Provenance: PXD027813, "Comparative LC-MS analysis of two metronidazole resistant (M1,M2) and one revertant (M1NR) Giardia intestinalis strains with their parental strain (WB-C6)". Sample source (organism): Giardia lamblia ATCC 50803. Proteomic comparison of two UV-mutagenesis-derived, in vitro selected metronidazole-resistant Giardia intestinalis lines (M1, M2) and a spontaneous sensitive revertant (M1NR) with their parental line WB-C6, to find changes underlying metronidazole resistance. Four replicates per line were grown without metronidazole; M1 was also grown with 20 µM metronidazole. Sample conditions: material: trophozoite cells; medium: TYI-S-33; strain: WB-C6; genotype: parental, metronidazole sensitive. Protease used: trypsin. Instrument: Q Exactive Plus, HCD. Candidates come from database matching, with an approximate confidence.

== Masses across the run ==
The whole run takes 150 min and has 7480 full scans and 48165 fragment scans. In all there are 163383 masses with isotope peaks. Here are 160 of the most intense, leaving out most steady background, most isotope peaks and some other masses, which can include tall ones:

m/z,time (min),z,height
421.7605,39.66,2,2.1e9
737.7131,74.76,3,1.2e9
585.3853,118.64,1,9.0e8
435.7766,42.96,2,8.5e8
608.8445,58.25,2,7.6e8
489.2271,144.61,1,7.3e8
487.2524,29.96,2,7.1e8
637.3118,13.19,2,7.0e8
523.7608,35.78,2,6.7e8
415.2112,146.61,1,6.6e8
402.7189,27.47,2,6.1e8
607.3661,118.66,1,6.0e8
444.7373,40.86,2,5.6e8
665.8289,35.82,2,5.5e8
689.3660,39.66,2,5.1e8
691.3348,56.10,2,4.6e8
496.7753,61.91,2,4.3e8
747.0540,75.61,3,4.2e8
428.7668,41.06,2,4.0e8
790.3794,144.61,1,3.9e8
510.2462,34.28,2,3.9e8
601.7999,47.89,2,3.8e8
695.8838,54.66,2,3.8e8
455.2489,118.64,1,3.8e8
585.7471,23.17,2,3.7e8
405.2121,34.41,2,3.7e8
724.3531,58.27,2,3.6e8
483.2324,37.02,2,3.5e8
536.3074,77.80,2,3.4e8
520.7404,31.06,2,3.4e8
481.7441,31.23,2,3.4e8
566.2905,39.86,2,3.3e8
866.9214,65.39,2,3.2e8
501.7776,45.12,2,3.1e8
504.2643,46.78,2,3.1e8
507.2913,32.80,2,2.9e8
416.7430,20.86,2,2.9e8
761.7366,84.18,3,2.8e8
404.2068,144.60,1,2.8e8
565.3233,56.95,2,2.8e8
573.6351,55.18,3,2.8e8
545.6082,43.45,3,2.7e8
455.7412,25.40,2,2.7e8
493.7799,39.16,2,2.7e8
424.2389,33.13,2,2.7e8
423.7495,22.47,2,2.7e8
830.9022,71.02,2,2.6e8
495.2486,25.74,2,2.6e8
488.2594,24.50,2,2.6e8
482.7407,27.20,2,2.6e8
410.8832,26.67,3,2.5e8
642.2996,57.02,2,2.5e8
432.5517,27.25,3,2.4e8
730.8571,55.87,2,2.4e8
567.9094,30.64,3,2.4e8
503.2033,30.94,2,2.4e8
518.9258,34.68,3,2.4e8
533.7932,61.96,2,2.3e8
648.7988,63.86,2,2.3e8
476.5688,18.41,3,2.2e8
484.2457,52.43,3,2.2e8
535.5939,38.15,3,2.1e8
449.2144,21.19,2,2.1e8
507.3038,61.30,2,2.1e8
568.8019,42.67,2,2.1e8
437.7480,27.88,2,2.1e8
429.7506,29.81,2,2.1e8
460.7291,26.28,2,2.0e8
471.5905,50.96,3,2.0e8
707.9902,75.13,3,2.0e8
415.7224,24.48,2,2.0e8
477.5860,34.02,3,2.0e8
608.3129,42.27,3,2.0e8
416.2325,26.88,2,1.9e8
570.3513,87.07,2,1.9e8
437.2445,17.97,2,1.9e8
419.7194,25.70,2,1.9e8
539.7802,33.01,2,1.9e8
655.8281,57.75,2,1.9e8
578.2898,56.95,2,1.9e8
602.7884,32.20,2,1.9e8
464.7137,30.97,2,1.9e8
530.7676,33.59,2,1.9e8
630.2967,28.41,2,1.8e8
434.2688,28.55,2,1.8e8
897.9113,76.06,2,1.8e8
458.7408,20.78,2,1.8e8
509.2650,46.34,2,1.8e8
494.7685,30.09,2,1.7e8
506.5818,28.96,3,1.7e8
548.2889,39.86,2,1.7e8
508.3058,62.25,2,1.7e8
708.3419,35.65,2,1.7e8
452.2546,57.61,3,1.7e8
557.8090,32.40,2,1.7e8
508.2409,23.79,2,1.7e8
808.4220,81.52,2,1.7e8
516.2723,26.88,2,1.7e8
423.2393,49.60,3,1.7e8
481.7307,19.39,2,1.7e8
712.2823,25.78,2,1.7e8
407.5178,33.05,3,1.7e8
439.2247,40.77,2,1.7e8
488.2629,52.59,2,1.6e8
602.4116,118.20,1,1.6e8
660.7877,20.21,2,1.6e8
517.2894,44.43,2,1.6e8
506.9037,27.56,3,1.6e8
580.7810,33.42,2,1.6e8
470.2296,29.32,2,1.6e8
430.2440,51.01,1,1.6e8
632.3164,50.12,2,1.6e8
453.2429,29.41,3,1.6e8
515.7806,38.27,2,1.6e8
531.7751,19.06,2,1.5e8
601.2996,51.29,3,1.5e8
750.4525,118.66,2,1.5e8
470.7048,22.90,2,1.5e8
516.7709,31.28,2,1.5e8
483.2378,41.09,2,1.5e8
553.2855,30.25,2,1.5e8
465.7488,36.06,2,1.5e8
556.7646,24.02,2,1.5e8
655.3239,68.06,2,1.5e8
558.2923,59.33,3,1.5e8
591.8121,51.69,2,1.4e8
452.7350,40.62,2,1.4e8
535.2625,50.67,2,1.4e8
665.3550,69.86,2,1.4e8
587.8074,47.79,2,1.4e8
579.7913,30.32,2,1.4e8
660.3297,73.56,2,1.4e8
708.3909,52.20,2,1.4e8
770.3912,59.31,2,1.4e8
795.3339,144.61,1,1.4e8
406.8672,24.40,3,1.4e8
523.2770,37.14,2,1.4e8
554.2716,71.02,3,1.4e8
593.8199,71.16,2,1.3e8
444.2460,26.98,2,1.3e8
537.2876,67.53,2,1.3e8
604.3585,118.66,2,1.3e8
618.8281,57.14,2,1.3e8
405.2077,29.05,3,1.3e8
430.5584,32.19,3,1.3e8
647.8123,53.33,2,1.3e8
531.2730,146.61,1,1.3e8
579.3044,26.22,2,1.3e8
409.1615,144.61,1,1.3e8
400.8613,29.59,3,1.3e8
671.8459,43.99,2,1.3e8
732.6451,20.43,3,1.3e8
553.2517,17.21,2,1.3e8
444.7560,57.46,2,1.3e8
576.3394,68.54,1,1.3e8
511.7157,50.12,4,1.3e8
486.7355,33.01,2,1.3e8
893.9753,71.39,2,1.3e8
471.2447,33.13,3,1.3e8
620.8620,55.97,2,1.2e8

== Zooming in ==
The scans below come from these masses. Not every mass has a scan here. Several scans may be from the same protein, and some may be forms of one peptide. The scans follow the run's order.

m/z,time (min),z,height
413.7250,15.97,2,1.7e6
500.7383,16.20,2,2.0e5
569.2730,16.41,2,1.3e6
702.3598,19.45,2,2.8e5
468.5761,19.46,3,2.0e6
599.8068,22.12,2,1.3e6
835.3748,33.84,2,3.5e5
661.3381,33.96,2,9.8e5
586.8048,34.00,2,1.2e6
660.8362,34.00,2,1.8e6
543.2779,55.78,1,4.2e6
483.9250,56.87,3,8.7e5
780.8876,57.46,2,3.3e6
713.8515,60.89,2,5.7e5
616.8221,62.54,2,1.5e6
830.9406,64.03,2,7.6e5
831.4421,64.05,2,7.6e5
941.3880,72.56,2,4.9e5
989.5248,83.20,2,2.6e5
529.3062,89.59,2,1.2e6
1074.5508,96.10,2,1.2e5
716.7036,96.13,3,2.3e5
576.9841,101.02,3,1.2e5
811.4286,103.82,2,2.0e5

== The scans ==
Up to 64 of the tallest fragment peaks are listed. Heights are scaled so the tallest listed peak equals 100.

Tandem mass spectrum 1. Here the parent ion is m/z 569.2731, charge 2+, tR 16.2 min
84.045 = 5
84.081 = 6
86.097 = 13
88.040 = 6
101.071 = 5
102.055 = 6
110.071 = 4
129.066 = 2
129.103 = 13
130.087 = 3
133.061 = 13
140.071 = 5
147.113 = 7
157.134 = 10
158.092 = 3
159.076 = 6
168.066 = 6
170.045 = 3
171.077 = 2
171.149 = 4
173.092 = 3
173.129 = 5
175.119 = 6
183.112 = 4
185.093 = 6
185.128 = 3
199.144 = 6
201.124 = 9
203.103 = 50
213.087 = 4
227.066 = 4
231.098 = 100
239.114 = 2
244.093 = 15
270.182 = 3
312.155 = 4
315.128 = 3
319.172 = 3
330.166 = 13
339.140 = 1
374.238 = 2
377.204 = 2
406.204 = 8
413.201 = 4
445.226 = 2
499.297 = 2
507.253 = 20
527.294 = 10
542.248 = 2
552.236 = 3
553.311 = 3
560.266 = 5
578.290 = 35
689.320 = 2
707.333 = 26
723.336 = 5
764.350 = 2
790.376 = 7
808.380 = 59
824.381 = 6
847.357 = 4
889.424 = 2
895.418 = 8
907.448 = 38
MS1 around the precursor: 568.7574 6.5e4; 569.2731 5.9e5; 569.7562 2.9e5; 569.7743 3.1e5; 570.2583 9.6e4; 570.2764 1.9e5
Putative peptide: TEVTEATSSGR (99%)
Marked peaks:
| m/z | ion |
|---|---|
| 231.098 | b2 |
| 808.380 | y8 |
| 203.103 | a2 |
| 907.448 | y9 |
| 578.290 | y6 |
| 707.333 | y7 |
| 507.253 | y5 |
| 330.166 | b3 |
| 201.124 | VT internal |
| 406.204 | y4 |
| 790.376 | y8-H2O |
| 175.119 | y1 |
| 102.055 | imm. E |
| 84.045 | imm. E-H2O |
| 173.129 | VT-CO internal |
| 213.087 | b2-H2O |
| 312.155 | b3-H2O |
| 183.112 | VT-H2O internal |
| 413.201 | b4-H2O |
| 173.092 | AT internal |
| 319.172 | y3 |
| 158.092 | y1-NH3 |
| 542.248 | b5-H2O |
| 689.320 | y7-H2O |
| 445.226 | y9-H2O++ |

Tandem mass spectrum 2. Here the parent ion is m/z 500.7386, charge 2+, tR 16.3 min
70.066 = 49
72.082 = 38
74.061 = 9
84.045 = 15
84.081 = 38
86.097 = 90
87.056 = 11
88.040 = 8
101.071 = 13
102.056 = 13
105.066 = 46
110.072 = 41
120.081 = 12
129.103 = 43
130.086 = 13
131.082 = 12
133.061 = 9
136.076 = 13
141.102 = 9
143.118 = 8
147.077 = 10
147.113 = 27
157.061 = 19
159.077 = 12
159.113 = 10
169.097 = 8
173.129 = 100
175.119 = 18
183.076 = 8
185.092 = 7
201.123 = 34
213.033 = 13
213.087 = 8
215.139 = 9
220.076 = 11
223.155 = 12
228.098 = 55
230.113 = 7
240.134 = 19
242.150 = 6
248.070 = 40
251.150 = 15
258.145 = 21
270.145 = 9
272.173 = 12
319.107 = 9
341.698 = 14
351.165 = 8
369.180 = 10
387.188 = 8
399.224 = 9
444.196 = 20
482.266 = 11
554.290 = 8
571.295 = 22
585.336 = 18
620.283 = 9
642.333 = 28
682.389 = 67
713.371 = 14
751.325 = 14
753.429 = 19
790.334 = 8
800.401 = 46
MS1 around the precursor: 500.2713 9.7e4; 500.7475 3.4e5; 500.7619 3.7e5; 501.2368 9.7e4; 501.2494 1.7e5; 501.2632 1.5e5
Putative peptide: LPDQGGEER (40%)
Marked peaks:
| m/z | ion |
|---|---|
| 86.097 | imm. L/I |
| 70.066 | imm. P |
| 444.196 | y8++ |
| 175.119 | y1 |
| 84.045 | imm. E-H2O |
| 102.056 | imm. E |
| 101.071 | imm. Q |
| 88.040 | imm. D |
| 790.334 | y7 |

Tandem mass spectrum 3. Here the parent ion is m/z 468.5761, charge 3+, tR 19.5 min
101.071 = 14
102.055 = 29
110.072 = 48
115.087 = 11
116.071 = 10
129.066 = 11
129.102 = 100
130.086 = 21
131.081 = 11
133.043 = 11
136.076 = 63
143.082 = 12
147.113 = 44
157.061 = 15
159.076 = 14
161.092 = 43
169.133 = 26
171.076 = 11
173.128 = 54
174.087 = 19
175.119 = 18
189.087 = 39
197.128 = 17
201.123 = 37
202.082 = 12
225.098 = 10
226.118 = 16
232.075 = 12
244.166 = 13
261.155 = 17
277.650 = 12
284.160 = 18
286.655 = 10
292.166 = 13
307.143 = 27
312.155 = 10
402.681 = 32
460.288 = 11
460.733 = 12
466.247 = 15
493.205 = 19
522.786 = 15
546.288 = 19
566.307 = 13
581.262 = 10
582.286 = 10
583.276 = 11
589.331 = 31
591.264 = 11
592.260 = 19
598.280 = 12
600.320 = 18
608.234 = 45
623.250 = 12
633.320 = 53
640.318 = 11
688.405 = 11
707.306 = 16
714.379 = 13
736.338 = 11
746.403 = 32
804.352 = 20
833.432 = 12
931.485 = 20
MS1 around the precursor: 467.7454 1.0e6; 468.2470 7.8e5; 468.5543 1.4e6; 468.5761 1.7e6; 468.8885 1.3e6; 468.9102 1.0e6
Putative peptide: NSASINEVEANKK (99%)
Marked peaks:
| m/z | ion |
|---|---|
| 129.102 | y1-H2O |
| 147.113 | y1 |
| 589.331 | y5 |
| 102.055 | imm. E |
| 130.086 | y1-NH3 |
| 931.485 | y8 |
| 174.087 | a2 |
| 522.786 | y9++ |
| 466.247 | y8++ |
| 566.307 | y10++ |
| 202.082 | b2 |
| 460.288 | y4 |
| 688.405 | y6 |
| 286.655 | y5-NH3++ |
Probably mixed in: QKDEVPVDGEC[Carbamidomethyl]K (3+, m/z 468.55): y2 307.143, y4 493.205, y5 608.234, y6 707.306, y7 804.352

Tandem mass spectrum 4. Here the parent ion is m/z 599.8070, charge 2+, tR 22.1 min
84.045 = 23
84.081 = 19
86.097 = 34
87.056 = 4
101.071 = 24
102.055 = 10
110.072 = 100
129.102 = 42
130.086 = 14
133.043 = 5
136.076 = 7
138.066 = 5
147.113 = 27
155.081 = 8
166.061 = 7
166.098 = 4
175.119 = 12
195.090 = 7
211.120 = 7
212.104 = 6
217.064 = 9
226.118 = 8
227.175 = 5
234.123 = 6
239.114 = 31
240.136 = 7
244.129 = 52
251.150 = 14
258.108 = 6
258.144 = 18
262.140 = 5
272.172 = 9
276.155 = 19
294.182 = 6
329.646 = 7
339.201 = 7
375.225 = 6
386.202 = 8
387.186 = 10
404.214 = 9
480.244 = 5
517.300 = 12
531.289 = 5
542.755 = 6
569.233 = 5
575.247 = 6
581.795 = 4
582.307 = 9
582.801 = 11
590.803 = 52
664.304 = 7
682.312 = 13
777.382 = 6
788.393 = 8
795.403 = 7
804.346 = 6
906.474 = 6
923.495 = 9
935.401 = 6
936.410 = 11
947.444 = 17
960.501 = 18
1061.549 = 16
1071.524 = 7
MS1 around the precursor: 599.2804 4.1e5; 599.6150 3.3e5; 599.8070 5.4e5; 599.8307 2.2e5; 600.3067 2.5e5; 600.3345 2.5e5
Putative peptide: HTSENLLQEK (99%)
Marked peaks:
| m/z | ion |
|---|---|
| 110.072 | imm. H |
| 590.803 | precursor-H2O++ |
| 129.102 | y1-H2O |
| 86.097 | imm. L/I |
| 239.114 | b2 |
| 147.113 | y1 |
| 101.071 | imm. Q |
| 84.045 | imm. E-H2O |
| 84.081 | imm. K-NH3 |
| 276.155 | y2 |
| 960.501 | y8 |
| 258.144 | y2-H2O |
| 1061.549 | y9 |
| 130.086 | y1-NH3 |
| 682.312 | b6 |
| 517.300 | y4 |
| 387.186 | y3-NH3 |
| 102.055 | imm. E |
| 404.214 | y3 |
| 386.202 | y3-H2O |
| 795.403 | b7 |
| 211.120 | a2 |
| 664.304 | b6-H2O |
| 258.108 | QE internal |
| 777.382 | b7-H2O |
| 227.175 | LL internal |
| 569.233 | b5 |
| 87.056 | imm. N |

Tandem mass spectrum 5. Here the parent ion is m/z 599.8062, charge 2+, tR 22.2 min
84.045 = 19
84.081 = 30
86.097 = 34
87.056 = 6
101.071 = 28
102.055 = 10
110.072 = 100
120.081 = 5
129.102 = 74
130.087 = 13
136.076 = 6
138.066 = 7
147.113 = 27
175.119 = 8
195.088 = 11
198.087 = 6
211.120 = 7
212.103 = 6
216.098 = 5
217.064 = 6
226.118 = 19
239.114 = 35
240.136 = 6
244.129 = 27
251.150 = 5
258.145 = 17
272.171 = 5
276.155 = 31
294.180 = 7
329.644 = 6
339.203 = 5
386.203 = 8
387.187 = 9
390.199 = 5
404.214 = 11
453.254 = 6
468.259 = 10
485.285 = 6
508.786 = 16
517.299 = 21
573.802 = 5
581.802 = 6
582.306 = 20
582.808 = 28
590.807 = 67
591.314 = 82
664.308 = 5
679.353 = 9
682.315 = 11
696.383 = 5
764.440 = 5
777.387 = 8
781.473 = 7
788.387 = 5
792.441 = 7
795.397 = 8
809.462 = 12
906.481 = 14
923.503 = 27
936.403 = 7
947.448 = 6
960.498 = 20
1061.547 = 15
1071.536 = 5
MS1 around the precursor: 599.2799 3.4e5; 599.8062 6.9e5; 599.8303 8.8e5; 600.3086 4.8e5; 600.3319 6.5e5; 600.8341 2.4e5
The same precursor as scan 4 and at about the same time. Shared peaks include scan 4's b6, b7, y1, y2, y3, y4, y8 and y9.
Putative peptide: HTSENLLQEK (99%)
Marked peaks:
| m/z | ion |
|---|---|
| 110.072 | imm. H |
| 591.314 | precursor-H2O++ isotope |
| 129.102 | y1-H2O |
| 590.807 | precursor-H2O++ |
| 239.114 | b2 |
| 86.097 | imm. L/I |
| 276.155 | y2 |
| 84.081 | imm. K-NH3 |
| 101.071 | imm. Q |
| 147.113 | y1 |
| 517.299 | y4 |
| 960.498 | y8 |
| 84.045 | imm. E-H2O |
| 258.145 | y2-H2O |
| 1061.547 | y9 |
| 130.087 | y1-NH3 |
| 682.315 | b6 |
| 404.214 | y3 |
| 102.055 | imm. E |
| 387.187 | y3-NH3 |
| 777.387 | b7-H2O |
| 386.203 | y3-H2O |
| 795.397 | b7 |
| 211.120 | a2 |
| 87.056 | imm. N |
| 664.308 | b6-H2O |
Probably mixed in: QSLRPNLNKE (2+, m/z 599.83): b2 216.098, y3 390.199, b4 485.285, b6 696.383, b7 809.462, b8 923.503

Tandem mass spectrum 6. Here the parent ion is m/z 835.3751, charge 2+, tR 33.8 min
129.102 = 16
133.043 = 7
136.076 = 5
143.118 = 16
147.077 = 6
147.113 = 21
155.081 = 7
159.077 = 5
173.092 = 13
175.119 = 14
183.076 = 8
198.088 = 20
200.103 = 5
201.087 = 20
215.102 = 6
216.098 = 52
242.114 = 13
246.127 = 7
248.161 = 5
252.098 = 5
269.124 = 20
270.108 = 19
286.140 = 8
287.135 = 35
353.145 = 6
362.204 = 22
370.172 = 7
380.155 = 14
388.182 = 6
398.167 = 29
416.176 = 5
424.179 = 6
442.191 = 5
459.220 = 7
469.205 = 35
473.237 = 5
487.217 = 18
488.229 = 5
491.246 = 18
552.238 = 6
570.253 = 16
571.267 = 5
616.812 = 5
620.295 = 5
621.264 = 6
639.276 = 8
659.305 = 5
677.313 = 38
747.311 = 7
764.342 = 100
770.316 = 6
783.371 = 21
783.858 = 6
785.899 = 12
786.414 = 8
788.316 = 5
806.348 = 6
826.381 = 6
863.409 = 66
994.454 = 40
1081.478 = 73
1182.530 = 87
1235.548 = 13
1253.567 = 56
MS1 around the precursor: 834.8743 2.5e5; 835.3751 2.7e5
Putative peptide: EASQATSMVSGEENTK via the M+1 peak (99%)
Marked peaks:
| m/z | ion |
|---|---|
| 764.342 | y7 |
| 1182.530 | y11 |
| 1081.478 | y10 |
| 863.409 | y8 |
| 1253.567 | y12 |
| 216.098 | SQ internal |
| 994.454 | y9 |
| 677.313 | y6 |
| 469.205 | b5-H2O |
| 287.135 | ASQ internal |
| 398.167 | b4-H2O |
| 362.204 | y3 |
| 147.113 | y1 |
| 198.088 | SQ-H2O internal |
| 269.124 | ASQ-H2O internal |
| 201.087 | b2 |
| 270.108 | b3-H2O |
| 491.246 | y4 |
| 487.217 | b5 |
| 129.102 | y1-H2O |
| 570.253 | b6-H2O |
| 1235.548 | y12-H2O |
| 173.092 | a2 |
| 183.076 | b2-H2O |
| 459.220 | a5 |
| 747.311 | y7-NH3 |
| 388.182 | a4 |
| 248.161 | y2 |
| 416.176 | b4 |
| 620.295 | y5 |
| 200.103 | QA internal |
| 159.077 | AS internal |
| 788.316 | b8-H2O |
| 659.305 | y6-H2O |
| 473.237 | y4-H2O |

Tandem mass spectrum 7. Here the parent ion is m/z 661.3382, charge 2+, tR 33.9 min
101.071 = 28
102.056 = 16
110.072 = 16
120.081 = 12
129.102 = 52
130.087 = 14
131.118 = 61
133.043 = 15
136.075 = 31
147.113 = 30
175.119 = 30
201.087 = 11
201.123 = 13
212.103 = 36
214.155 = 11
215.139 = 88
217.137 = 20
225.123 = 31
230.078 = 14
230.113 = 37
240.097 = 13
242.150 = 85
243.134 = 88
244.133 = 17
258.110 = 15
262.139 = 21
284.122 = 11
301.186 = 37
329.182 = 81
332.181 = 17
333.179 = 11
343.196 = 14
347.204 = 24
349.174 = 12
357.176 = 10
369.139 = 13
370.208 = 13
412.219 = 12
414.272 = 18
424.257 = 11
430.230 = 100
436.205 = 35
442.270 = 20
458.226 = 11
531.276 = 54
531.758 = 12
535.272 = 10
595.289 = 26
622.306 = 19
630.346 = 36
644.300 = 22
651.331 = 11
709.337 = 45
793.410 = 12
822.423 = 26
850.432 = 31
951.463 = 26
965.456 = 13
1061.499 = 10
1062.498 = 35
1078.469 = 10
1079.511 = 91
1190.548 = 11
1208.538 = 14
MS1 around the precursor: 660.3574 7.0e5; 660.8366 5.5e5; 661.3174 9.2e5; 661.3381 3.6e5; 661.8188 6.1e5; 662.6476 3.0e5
Putative peptide: LQQELSSVSSDK via the M+1 peak (99%)
Marked peaks:
| m/z | ion |
|---|---|
| 1079.511 | y10 |
| 242.150 | b2 |
| 129.102 | y1-H2O |
| 709.337 | y7 |
| 436.205 | y4 |
| 1062.498 | y10-NH3 |
| 225.123 | b2-NH3 |
| 147.113 | y1 |
| 101.071 | imm. Q |
| 951.463 | y9 |
| 822.423 | y8 |
| 595.289 | y11-H2O++ |
| 262.139 | y2 |
| 622.306 | y6 |
| 244.133 | y2-H2O |
| 102.056 | imm. E |
| 130.087 | y1-NH3 |
| 370.208 | b3 |
| 349.174 | y3 |
| 531.758 | y10-NH3++ |
| 214.155 | a2 |
| 458.226 | QELS internal |
| 1190.548 | y11-NH3 |
| 1061.499 | y10-H2O |
| 535.272 | y5 |

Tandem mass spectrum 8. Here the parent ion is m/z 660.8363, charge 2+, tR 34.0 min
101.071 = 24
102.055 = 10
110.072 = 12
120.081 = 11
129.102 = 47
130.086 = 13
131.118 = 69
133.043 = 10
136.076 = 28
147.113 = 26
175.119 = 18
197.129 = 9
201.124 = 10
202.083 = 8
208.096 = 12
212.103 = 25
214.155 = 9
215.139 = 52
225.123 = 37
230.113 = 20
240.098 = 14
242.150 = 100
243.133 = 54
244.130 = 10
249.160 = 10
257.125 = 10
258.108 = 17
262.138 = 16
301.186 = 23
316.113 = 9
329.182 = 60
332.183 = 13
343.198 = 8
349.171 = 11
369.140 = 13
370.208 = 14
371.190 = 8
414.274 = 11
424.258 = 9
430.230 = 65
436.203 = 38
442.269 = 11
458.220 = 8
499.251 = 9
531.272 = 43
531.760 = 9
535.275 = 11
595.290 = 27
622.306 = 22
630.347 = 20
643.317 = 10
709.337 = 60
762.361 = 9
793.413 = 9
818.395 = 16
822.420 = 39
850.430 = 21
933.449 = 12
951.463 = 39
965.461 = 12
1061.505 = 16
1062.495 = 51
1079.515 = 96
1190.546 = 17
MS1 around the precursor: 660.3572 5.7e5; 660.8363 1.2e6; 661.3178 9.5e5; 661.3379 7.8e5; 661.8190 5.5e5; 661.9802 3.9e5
Putative peptide: LQQELSSVSSDK (99%)
Marked peaks:
| m/z | ion |
|---|---|
| 242.150 | b2 |
| 1079.515 | y10 |
| 709.337 | y7 |
| 243.133 | EL internal |
| 215.139 | EL-CO internal |
| 1062.495 | y10-NH3 |
| 129.102 | y1-H2O |
| 822.420 | y8 |
| 951.463 | y9 |
| 436.203 | y4 |
| 225.123 | b2-NH3 |
| 595.290 | y11-H2O++ |
| 147.113 | y1 |
| 101.071 | imm. Q |
| 622.306 | y6 |
| 230.113 | QE-CO internal |
| 258.108 | QE internal |
| 1190.546 | y11-NH3 |
| 262.138 | y2 |
| 1061.505 | y10-H2O |
| 370.208 | b3 |
| 240.098 | QE-H2O internal |
| 130.086 | y1-NH3 |
| 933.449 | y9-H2O |
| 349.171 | y3 |
| 535.275 | y5 |
| 244.130 | y2-H2O |
| 102.055 | imm. E |
| 201.124 | LS internal |
| 257.125 | QQ internal |
| 499.251 | b4 |
| 214.155 | a2 |
| 371.190 | QEL internal |

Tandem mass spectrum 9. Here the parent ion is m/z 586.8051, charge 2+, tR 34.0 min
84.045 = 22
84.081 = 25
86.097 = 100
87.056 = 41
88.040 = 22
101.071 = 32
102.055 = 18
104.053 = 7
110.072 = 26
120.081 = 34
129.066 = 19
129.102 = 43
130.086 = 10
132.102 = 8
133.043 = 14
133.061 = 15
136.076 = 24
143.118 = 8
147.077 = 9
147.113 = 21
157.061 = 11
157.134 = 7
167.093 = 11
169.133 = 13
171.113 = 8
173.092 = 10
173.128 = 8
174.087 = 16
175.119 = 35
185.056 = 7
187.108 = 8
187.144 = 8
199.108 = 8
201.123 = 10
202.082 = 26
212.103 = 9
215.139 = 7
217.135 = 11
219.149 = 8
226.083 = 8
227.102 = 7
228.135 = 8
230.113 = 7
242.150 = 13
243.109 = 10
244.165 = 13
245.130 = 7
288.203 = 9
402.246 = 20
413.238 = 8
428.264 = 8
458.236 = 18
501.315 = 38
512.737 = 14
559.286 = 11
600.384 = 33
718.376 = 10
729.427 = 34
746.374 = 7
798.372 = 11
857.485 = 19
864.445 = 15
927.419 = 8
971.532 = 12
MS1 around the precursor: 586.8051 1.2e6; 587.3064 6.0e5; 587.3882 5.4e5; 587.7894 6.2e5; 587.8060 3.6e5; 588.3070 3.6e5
Putative peptide: NSNQEVVNLR (99%)
Marked peaks:
| m/z | ion |
|---|---|
| 86.097 | imm. L/I |
| 87.056 | a1 |
| 501.315 | y4 |
| 175.119 | y1 |
| 729.427 | y6 |
| 600.384 | y5 |
| 101.071 | imm. Q |
| 202.082 | b2 |
| 84.045 | imm. E-H2O |
| 402.246 | y3 |
| 857.485 | y7 |
| 102.055 | imm. E |
| 174.087 | a2 |
| 971.532 | y8 |
| 288.203 | y2 |
| 185.056 | b2-NH3 |

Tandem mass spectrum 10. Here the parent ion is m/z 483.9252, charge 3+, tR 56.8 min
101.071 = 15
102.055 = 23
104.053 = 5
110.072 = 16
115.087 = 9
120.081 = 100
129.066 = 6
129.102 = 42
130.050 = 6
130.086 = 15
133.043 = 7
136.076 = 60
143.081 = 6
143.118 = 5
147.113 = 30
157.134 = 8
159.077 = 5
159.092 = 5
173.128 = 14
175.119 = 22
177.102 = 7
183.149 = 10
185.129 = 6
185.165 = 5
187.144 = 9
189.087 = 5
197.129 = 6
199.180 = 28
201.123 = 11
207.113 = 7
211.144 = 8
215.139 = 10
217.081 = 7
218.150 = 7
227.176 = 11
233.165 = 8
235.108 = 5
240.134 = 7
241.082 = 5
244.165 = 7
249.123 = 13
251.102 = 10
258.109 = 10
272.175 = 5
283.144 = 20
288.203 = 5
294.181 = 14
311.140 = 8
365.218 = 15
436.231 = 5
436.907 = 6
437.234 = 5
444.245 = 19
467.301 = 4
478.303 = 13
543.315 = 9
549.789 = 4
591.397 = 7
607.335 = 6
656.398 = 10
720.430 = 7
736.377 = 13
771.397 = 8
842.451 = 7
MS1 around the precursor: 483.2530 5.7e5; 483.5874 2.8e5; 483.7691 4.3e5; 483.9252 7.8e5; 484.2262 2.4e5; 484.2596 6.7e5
Putative peptide: QKNETEELLAFK (95%)
Marked peaks:
| m/z | ion |
|---|---|
| 120.081 | b2-H2O++ |
| 129.102 | y1-H2O |
| 147.113 | y1 |
| 102.055 | imm. E |
| 101.071 | a1 |
| 365.218 | y3 |
| 130.086 | y1-NH3 |
| 294.181 | y2 |
| 478.303 | y4 |
| 720.430 | y6 |
| 177.102 | b3-H2O++ |
| 240.134 | b2-NH3 |

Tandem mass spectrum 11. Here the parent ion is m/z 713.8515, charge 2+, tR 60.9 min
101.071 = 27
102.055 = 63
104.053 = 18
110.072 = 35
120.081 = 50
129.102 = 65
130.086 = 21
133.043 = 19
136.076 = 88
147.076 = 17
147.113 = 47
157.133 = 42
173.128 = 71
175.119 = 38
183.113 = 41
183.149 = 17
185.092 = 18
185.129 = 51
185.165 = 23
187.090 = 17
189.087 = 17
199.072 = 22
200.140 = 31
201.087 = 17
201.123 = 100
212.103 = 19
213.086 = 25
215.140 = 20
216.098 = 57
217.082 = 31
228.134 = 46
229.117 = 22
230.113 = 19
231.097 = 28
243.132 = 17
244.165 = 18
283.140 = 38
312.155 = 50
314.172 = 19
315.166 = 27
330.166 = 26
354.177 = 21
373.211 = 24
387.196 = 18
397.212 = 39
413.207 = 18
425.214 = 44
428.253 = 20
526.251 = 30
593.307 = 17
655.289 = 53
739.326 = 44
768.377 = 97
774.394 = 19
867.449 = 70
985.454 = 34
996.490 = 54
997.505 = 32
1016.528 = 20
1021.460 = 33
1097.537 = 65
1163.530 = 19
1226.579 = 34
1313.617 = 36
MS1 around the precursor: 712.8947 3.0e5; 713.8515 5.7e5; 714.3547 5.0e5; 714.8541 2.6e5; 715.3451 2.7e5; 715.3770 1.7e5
Putative peptide: LSETEVIEESYK (99%)
Marked peaks:
| m/z | ion |
|---|---|
| 201.123 | b2 |
| 768.377 | y6 |
| 136.076 | imm. Y |
| 173.128 | a2 |
| 867.449 | y7 |
| 129.102 | y1-H2O |
| 1097.537 | y9 |
| 102.055 | imm. E |
| 996.490 | y8 |
| 655.289 | y5 |
| 312.155 | b3-H2O |
| 147.113 | y1 |
| 183.113 | b2-H2O |
| 397.212 | y3 |
| 1313.617 | y11 |
| 1226.579 | y10 |
| 217.082 | SE internal |
| 526.251 | y4 |
| 231.097 | ET internal |
| 330.166 | b3 |
| 213.086 | ET-H2O internal |
| 199.072 | SE-H2O internal |
| 229.117 | EV internal |
| 130.086 | y1-NH3 |
| 215.140 | IE-CO internal |
| 413.207 | b4-H2O |
| 243.132 | IE internal |
| 189.087 | SE-CO internal |

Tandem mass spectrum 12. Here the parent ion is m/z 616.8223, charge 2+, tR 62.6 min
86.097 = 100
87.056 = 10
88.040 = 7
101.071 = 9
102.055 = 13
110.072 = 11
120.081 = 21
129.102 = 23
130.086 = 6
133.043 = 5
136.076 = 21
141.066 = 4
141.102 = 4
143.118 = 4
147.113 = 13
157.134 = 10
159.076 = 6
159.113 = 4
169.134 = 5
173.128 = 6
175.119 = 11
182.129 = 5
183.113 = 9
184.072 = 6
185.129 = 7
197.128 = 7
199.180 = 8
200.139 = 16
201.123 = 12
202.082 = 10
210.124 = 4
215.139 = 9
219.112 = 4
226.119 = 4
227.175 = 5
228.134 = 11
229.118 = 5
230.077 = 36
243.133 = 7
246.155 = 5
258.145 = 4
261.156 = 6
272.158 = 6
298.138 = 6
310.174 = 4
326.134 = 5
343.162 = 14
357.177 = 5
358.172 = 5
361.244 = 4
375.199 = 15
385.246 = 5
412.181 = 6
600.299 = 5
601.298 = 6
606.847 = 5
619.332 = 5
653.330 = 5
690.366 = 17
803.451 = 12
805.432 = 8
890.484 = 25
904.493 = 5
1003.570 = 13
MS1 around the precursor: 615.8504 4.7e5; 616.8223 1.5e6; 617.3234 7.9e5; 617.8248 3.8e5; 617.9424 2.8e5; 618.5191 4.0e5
Putative peptide: NDLSLAEETIK (99%)
Marked peaks:
| m/z | ion |
|---|---|
| 86.097 | imm. L/I |
| 230.077 | b2 |
| 890.484 | y8 |
| 129.102 | y1-H2O |
| 690.366 | y6 |
| 343.162 | b3 |
| 102.055 | imm. E |
| 1003.570 | y9 |
| 147.113 | y1 |
| 201.123 | LS internal |
| 803.451 | y7 |
| 202.082 | a2 |
| 87.056 | a1 |
| 157.134 | LA-CO internal |
| 215.139 | TI internal |
| 183.113 | LS-H2O internal |
| 185.129 | LA internal |
| 88.040 | imm. D |
| 197.128 | TI-H2O internal |
| 173.128 | LS-CO internal |
| 130.086 | y1-NH3 |
| 412.181 | b4-H2O |
| 229.118 | DL internal |
| 619.332 | y5 |
| 385.246 | LSLA internal |
| 326.134 | b3-NH3 |
| 361.244 | y3 |

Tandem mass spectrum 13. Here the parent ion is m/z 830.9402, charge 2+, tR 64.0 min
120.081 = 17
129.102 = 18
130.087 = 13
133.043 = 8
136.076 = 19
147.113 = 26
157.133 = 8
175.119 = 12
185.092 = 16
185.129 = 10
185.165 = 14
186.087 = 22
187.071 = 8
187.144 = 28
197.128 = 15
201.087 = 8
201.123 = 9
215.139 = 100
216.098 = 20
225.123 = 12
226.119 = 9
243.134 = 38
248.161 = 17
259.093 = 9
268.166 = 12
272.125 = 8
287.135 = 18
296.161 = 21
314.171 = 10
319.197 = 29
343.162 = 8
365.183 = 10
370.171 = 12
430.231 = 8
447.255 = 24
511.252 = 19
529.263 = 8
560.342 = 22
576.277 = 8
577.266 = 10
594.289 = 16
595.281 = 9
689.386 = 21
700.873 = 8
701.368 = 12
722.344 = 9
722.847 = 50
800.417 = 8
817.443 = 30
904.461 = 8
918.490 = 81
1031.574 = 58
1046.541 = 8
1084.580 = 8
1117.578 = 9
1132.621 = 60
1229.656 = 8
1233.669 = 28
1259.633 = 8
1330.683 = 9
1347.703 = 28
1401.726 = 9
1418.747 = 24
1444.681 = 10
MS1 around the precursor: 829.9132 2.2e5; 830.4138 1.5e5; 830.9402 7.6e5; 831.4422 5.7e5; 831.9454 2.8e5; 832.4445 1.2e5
Putative peptide: EIANTTLTQELQATK (99%)
Marked peaks:
| m/z | ion |
|---|---|
| 215.139 | a2 |
| 918.490 | y8 |
| 1132.621 | y10 |
| 1031.574 | y9 |
| 243.134 | b2 |
| 817.443 | y7 |
| 319.197 | y3 |
| 1347.703 | y12 |
| 1233.669 | y11 |
| 147.113 | y1 |
| 1418.747 | y13 |
| 447.255 | y4 |
| 560.342 | y5 |
| 186.087 | AN internal |
| 689.386 | y6 |
| 296.161 | b3-H2O |
| 216.098 | NT internal |
| 511.252 | b5-H2O |
| 129.102 | y1-H2O |
| 287.135 | ANT internal |
| 248.161 | y2 |
| 130.087 | y1-NH3 |
| 225.123 | b2-H2O |
| 701.368 | y13-NH3++ |
| 314.171 | b3 |
| 185.129 | IA internal |
| 1401.726 | y13-NH3 |
| 1330.683 | y12-NH3 |
| 800.417 | y7-NH3 |
| 430.231 | y4-NH3 |
| 529.263 | b5 |
| 157.133 | IA-CO internal |
| 700.873 | y13-H2O++ |

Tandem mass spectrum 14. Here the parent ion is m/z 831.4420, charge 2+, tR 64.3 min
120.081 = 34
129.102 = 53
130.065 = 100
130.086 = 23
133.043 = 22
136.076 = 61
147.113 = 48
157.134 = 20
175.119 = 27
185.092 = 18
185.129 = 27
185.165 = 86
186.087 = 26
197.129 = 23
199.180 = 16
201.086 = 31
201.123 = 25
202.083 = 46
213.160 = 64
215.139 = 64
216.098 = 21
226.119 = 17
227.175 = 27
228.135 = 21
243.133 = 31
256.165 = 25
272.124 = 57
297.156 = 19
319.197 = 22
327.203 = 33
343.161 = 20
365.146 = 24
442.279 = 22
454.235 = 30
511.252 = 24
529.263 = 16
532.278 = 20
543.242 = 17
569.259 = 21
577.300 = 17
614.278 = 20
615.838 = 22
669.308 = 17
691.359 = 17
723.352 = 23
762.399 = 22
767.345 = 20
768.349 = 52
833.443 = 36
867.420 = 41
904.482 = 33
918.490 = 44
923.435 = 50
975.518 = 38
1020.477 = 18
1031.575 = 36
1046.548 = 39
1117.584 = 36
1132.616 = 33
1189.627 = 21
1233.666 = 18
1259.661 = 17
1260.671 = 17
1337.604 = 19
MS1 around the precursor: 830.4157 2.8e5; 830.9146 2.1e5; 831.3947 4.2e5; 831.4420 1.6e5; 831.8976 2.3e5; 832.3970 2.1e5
Putative peptide: EIANTTLTQELQATK via the M+1 peak (99%)
Marked peaks:
| m/z | ion |
|---|---|
| 215.139 | a2 |
| 129.102 | y1-H2O |
| 147.113 | y1 |
| 918.490 | y8 |
| 1031.575 | y9 |
| 1132.616 | y10 |
| 243.133 | b2 |
| 511.252 | b5-H2O |
| 130.086 | y1-NH3 |
| 319.197 | y3 |
| 1233.666 | y11 |
| 529.263 | b5 |

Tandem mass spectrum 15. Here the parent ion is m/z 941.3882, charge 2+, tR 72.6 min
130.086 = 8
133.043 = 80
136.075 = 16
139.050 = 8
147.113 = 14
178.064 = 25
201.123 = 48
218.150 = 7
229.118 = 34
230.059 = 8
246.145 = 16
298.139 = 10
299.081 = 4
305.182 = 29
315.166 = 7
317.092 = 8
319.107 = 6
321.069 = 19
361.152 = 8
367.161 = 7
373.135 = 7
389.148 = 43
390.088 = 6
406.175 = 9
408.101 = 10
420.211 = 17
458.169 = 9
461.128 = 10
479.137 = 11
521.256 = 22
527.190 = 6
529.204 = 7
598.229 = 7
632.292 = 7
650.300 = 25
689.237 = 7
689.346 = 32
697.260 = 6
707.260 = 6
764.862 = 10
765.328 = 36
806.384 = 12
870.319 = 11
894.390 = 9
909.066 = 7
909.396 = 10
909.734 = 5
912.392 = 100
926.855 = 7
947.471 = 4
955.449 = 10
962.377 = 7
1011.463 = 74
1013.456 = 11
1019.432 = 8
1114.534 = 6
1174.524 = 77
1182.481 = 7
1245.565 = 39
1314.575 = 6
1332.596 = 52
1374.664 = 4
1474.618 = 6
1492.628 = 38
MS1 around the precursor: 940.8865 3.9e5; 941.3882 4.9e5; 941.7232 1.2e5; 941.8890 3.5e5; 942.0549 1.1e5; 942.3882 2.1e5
Putative peptide: DLC[Carbamidomethyl]C[Carbamidomethyl]SAYVFDETDGTK via the M+1 peak (99%)
Marked peaks:
| m/z | ion |
|---|---|
| 912.392 | y8 |
| 133.043 | imm. C(cam) |
| 1174.524 | y10 |
| 1011.463 | y9 |
| 1332.596 | y12 |
| 201.123 | a2 |
| 389.148 | b3 |
| 1245.565 | y11 |
| 1492.628 | y13 |
| 765.328 | y7 |
| 229.118 | b2 |
| 305.182 | y3 |
| 650.300 | y6 |
| 521.256 | y5 |
| 321.069 | C[Carbamidomethyl]C[Carbamidomethyl] internal |
| 420.211 | y4 |
| 136.075 | imm. Y |
| 147.113 | y1 |
| 479.137 | C[Carbamidomethyl]C[Carbamidomethyl]SA internal |
| 870.319 | b7 |
| 408.101 | C[Carbamidomethyl]C[Carbamidomethyl]S internal |
| 894.390 | y8-H2O |
| 361.152 | a3 |
| 130.086 | y1-NH3 |
| 689.237 | b6-H2O |
| 632.292 | y6-H2O |
| 1314.575 | y12-H2O |
| 319.107 | C[Carbamidomethyl]SA internal |
| 1474.618 | y13-H2O |
| 390.088 | C[Carbamidomethyl]C[Carbamidomethyl]S-H2O internal |

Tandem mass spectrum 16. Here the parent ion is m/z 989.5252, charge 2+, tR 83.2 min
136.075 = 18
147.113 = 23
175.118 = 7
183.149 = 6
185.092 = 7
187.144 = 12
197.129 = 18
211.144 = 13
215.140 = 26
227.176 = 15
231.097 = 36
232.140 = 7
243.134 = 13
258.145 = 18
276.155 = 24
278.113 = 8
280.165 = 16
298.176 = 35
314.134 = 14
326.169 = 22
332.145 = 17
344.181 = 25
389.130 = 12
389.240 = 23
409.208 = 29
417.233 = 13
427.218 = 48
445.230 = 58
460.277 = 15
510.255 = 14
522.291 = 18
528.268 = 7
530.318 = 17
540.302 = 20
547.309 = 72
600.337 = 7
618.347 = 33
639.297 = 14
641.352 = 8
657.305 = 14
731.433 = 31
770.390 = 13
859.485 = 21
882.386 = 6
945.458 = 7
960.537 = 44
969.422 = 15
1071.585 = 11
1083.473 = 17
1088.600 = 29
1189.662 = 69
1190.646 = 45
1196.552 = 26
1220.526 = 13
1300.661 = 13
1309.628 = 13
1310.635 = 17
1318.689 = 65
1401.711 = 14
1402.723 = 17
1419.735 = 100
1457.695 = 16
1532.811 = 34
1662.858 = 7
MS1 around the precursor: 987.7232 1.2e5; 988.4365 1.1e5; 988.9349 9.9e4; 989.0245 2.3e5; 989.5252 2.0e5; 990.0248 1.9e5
Putative peptide: LTTELTETQTQLASALEK via the M+1 peak (98%)
Marked peaks:
| m/z | ion |
|---|---|
| 1419.735 | y13 |
| 547.309 | y5 |
| 1318.689 | y12 |
| 445.230 | b4 |
| 427.218 | b4-H2O |
| 960.537 | y9 |
| 231.097 | TE internal |
| 298.176 | b3-H2O |
| 1532.811 | y14 |
| 618.347 | y6 |
| 731.433 | y7 |
| 1088.600 | y10 |
| 215.140 | b2 |
| 344.181 | TEL internal |
| 276.155 | y2 |
| 389.240 | y3 |
| 147.113 | y1 |
| 326.169 | TEL-H2O internal |
| 859.485 | y8 |
| 540.302 | b5-H2O |
| 258.145 | y2-H2O |
| 197.129 | b2-H2O |
| 1402.723 | y13-H2O isotope |
| 332.145 | TTE internal |
| 460.277 | y4 |
| 1401.711 | y13-H2O |
| 314.134 | TTE-H2O internal |
| 770.390 | b7-H2O |
| 243.134 | EL internal |
| 417.233 | a4 |
| 187.144 | a2 |
| 641.352 | b6-H2O |
| 600.337 | y6-H2O |

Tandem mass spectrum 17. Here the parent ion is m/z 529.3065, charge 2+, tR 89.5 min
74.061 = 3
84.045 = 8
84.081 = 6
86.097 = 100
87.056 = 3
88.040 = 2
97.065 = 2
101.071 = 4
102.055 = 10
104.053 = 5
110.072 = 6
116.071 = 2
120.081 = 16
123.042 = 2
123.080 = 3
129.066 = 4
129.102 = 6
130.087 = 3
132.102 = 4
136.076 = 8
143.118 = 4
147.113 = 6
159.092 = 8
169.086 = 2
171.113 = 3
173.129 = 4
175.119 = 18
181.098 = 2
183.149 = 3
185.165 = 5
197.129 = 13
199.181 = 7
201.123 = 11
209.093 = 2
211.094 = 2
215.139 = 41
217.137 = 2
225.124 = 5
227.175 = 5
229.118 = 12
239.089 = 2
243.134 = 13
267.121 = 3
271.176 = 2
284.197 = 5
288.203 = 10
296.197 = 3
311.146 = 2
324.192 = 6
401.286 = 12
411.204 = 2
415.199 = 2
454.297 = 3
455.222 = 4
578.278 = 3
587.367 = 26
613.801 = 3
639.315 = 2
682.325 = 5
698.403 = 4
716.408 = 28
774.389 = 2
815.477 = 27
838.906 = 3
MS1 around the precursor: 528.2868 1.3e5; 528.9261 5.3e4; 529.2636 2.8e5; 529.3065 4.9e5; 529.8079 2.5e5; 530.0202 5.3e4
Putative peptide: EIVEWLLR (99%)
Marked peaks:
| m/z | ion |
|---|---|
| 86.097 | imm. L/I |
| 215.139 | a2 |
| 716.408 | y5 |
| 815.477 | y6 |
| 587.367 | y4 |
| 175.119 | y1 |
| 243.134 | b2 |
| 401.286 | y3 |
| 229.118 | VE internal |
| 201.123 | VE-CO internal |
| 288.203 | y2 |
| 102.055 | a1 |
| 84.045 | imm. E-H2O |
| 159.092 | imm. W |
| 199.181 | LL-CO internal |
| 324.192 | b3-H2O |
| 227.175 | LL internal |
| 225.124 | b2-H2O |
| 698.403 | y5-H2O |
| 639.315 | b5-H2O |
| 271.176 | y2-NH3 |
| 415.199 | VEW internal |

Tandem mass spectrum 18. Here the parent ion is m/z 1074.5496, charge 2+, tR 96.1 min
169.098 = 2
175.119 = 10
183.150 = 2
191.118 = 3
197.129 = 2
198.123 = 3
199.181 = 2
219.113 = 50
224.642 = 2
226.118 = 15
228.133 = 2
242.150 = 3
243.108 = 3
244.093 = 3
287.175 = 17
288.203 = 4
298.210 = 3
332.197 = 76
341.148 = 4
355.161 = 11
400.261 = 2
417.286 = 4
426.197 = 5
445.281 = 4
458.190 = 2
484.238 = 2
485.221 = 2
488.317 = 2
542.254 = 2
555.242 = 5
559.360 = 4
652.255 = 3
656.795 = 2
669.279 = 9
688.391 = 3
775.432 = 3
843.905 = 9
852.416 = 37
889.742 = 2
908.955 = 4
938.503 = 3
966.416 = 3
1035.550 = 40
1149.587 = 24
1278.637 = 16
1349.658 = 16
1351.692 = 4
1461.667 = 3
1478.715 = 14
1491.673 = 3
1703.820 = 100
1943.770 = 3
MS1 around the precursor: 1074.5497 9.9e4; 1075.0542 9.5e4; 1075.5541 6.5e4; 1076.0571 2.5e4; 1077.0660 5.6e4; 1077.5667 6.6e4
Putative peptide: FALLPQEAENPYSEASILR (99%)
Marked peaks:
| m/z | ion |
|---|---|
| 1703.820 | y15 |
| 332.197 | b3 |
| 219.113 | b2 |
| 1035.550 | y9 |
| 852.416 | y15++ |
| 1149.587 | y10 |
| 1278.637 | y11 |
| 1349.658 | y12 |
| 226.118 | PQ internal |
| 1478.715 | y13 |
| 355.161 | PQE internal |
| 175.119 | y1 |
| 843.905 | y15-NH3++ |
| 669.279 | PQEAEN internal |
| 555.242 | PQEAE internal |
| 426.197 | PQEA internal |
| 417.286 | a4 |
| 908.955 | y16++ |
| 559.360 | y5 |
| 445.281 | b4 |
| 288.203 | y2 |
| 341.148 | ENP internal |
| 1461.667 | y13-NH3 |
| 688.391 | y6 |
| 298.210 | ALL internal |
| 775.432 | y7 |
| 938.503 | y8 |
| 244.093 | EN internal |
| 191.118 | a2 |
| 198.123 | PQ-CO internal |
| 488.317 | y4 |
| 458.190 | QEAE internal |

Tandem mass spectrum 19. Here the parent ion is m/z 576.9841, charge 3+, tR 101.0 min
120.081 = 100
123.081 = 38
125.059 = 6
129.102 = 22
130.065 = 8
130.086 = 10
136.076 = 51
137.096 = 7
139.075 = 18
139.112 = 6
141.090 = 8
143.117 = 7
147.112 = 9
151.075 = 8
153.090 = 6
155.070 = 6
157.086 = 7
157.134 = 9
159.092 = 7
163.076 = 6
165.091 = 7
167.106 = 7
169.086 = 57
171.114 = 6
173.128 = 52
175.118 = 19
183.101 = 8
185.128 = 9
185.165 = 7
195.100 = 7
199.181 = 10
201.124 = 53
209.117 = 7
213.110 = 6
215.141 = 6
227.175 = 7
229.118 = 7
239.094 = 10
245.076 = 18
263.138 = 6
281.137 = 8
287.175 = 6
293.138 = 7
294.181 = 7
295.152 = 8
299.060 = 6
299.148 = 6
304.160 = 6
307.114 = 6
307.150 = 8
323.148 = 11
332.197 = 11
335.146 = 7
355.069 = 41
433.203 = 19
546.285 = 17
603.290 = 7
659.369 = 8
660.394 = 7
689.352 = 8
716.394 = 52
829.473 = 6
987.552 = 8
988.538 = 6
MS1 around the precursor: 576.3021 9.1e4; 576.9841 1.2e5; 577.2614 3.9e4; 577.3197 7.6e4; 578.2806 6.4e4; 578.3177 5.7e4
Putative peptide: SLVVDDLGTLGLIEER (80%); SLVVDDLGTIGLIEER (20%)
I/L variants: identical fragment masses.
Marked peaks (best match):
| m/z | ion |
|---|---|
| 201.124 | b2 |
| 716.394 | y6 |
| 173.128 | a2 |
| 175.118 | y1 |
| 433.203 | y3 |
| 546.285 | y4 |
| 659.369 | y5 |
| 987.552 | y9 |
| 304.160 | y2 |
| 829.473 | y7 |

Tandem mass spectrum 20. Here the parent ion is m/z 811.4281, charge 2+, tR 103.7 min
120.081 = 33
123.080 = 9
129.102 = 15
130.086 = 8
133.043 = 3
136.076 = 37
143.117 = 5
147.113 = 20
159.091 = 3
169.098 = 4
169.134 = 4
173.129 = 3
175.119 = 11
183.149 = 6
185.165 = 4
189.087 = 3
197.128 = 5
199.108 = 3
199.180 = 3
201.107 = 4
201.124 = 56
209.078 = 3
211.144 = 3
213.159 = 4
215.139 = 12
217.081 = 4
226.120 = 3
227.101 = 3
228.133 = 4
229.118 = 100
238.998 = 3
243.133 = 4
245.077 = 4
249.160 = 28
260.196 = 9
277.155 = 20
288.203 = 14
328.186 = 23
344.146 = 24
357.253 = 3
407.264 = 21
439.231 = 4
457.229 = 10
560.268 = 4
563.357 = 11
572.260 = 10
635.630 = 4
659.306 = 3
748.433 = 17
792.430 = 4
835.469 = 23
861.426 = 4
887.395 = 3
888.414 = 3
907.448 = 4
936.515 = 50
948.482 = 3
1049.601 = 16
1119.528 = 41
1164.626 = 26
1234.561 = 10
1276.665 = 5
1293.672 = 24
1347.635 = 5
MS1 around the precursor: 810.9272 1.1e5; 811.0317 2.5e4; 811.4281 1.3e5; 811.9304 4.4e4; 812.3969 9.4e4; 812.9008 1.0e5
Putative peptide: DLVEDITSGQGVFLK via the M+1 peak (99%)
Marked peaks:
| m/z | ion |
|---|---|
| 229.118 | b2 |
| 201.124 | a2 |
| 936.515 | y9 |
| 120.081 | imm. F |
| 1164.626 | y11 |
| 1293.672 | y12 |
| 344.146 | VED internal |
| 328.186 | b3 |
| 835.469 | y8 |
| 407.264 | y3 |
| 147.113 | y1 |
| 748.433 | y7 |
| 1049.601 | y10 |
| 129.102 | y1-H2O |
| 215.139 | IT internal |
| 563.357 | y5 |
| 572.260 | b5 |
| 457.229 | b4 |
| 260.196 | y2 |
| 130.086 | y1-NH3 |
| 197.128 | IT-H2O internal |
| 245.077 | ED internal |
| 185.165 | LV-CO internal |
| 217.081 | ED-CO internal |
| 213.159 | LV internal |
| 189.087 | TS internal |

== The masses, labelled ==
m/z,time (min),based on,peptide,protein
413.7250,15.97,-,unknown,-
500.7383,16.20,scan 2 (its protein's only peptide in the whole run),LPDQGGEER (only a guess),"Transcriptional adapter 2-alpha/beta-like domain-containing protein (A8BKZ3), if the peptide is right (rests on one peptide)"
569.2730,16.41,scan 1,TEVTEATSSGR,Uncharacterized protein (A8BI37)
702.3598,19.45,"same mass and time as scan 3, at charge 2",NSASINEVEANKK,Uncharacterized protein (A8BI37)
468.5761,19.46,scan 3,NSASINEVEANKK,Uncharacterized protein (A8BI37)
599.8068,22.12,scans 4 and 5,HTSENLLQEK,Uncharacterized protein (A8BI37)
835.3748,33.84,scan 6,EASQATSMVSGEENTK via the M+1 peak,Uncharacterized protein (A8BI37)
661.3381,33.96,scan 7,LQQELSSVSSDK via the M+1 peak,Uncharacterized protein (A8BI37)
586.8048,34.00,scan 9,NSNQEVVNLR,Uncharacterized protein (A8BI37)
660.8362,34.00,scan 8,LQQELSSVSSDK,Uncharacterized protein (A8BI37)
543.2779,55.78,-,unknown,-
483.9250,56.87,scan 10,QKNETEELLAFK,Uncharacterized protein (A8BI37)
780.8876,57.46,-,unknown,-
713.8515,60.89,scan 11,LSETEVIEESYK,Uncharacterized protein (A8BI37)
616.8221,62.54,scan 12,NDLSLAEETIK,Uncharacterized protein (A8BI37)
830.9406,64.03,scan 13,EIANTTLTQELQATK,Uncharacterized protein (A8BI37)
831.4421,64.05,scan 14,EIANTTLTQELQATK via the M+1 peak,Uncharacterized protein (A8BI37)
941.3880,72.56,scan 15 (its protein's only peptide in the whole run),DLC[Carbamidomethyl]C[Carbamidomethyl]SAYVFDETDGTK via the M+1 peak,Translation initiation factor (A8BJ60) (rests on one peptide)
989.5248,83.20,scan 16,LTTELTETQTQLASALEK via the M+1 peak,Uncharacterized protein (A8BI37)
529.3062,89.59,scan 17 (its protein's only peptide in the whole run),EIVEWLLR,Translation initiation factor (A8BJ60) (rests on one peptide)
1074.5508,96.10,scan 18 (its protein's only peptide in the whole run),FALLPQEAENPYSEASILR,Sec1 (A0A644FC05) (rests on one peptide)
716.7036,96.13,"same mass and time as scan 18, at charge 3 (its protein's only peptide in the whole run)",FALLPQEAENPYSEASILR,Sec1 (A0A644FC05) (rests on one peptide)
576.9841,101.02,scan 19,SLVVDDLGTLGLIEER (I or L uncertain),Uncharacterized protein (A8BI37)
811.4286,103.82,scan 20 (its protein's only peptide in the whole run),DLVEDITSGQGVFLK via the M+1 peak,Sec1 (A0A644FC05) (rests on one peptide)

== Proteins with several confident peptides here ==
- Scans 1, 3, 4, 5, 6, 7, 8, 9, 10, 11, 12, 13, 14, 16 and 19: 12 peptides of Uncharacterized protein (GL50803_0015995, A8BI37). These scans cover residues 30-45, 83-94, 252-261, 304-314, 416-433, 456-470, 546-555, 721-733, 794-805, 944-955, 971-981 and 1515-1530 of its 1620 residues.
- Scans 15 and 17: 2 peptides of Translation initiation factor (GL50803_001657, A8BJ60). These scans cover residues 54-69 and 80-87 of its 105 residues.
- Scans 18 and 20: 2 peptides of Sec1 (GL50803_0015104, A0A644FC05). These scans cover residues 146-164 and 679-693 of its 694 residues.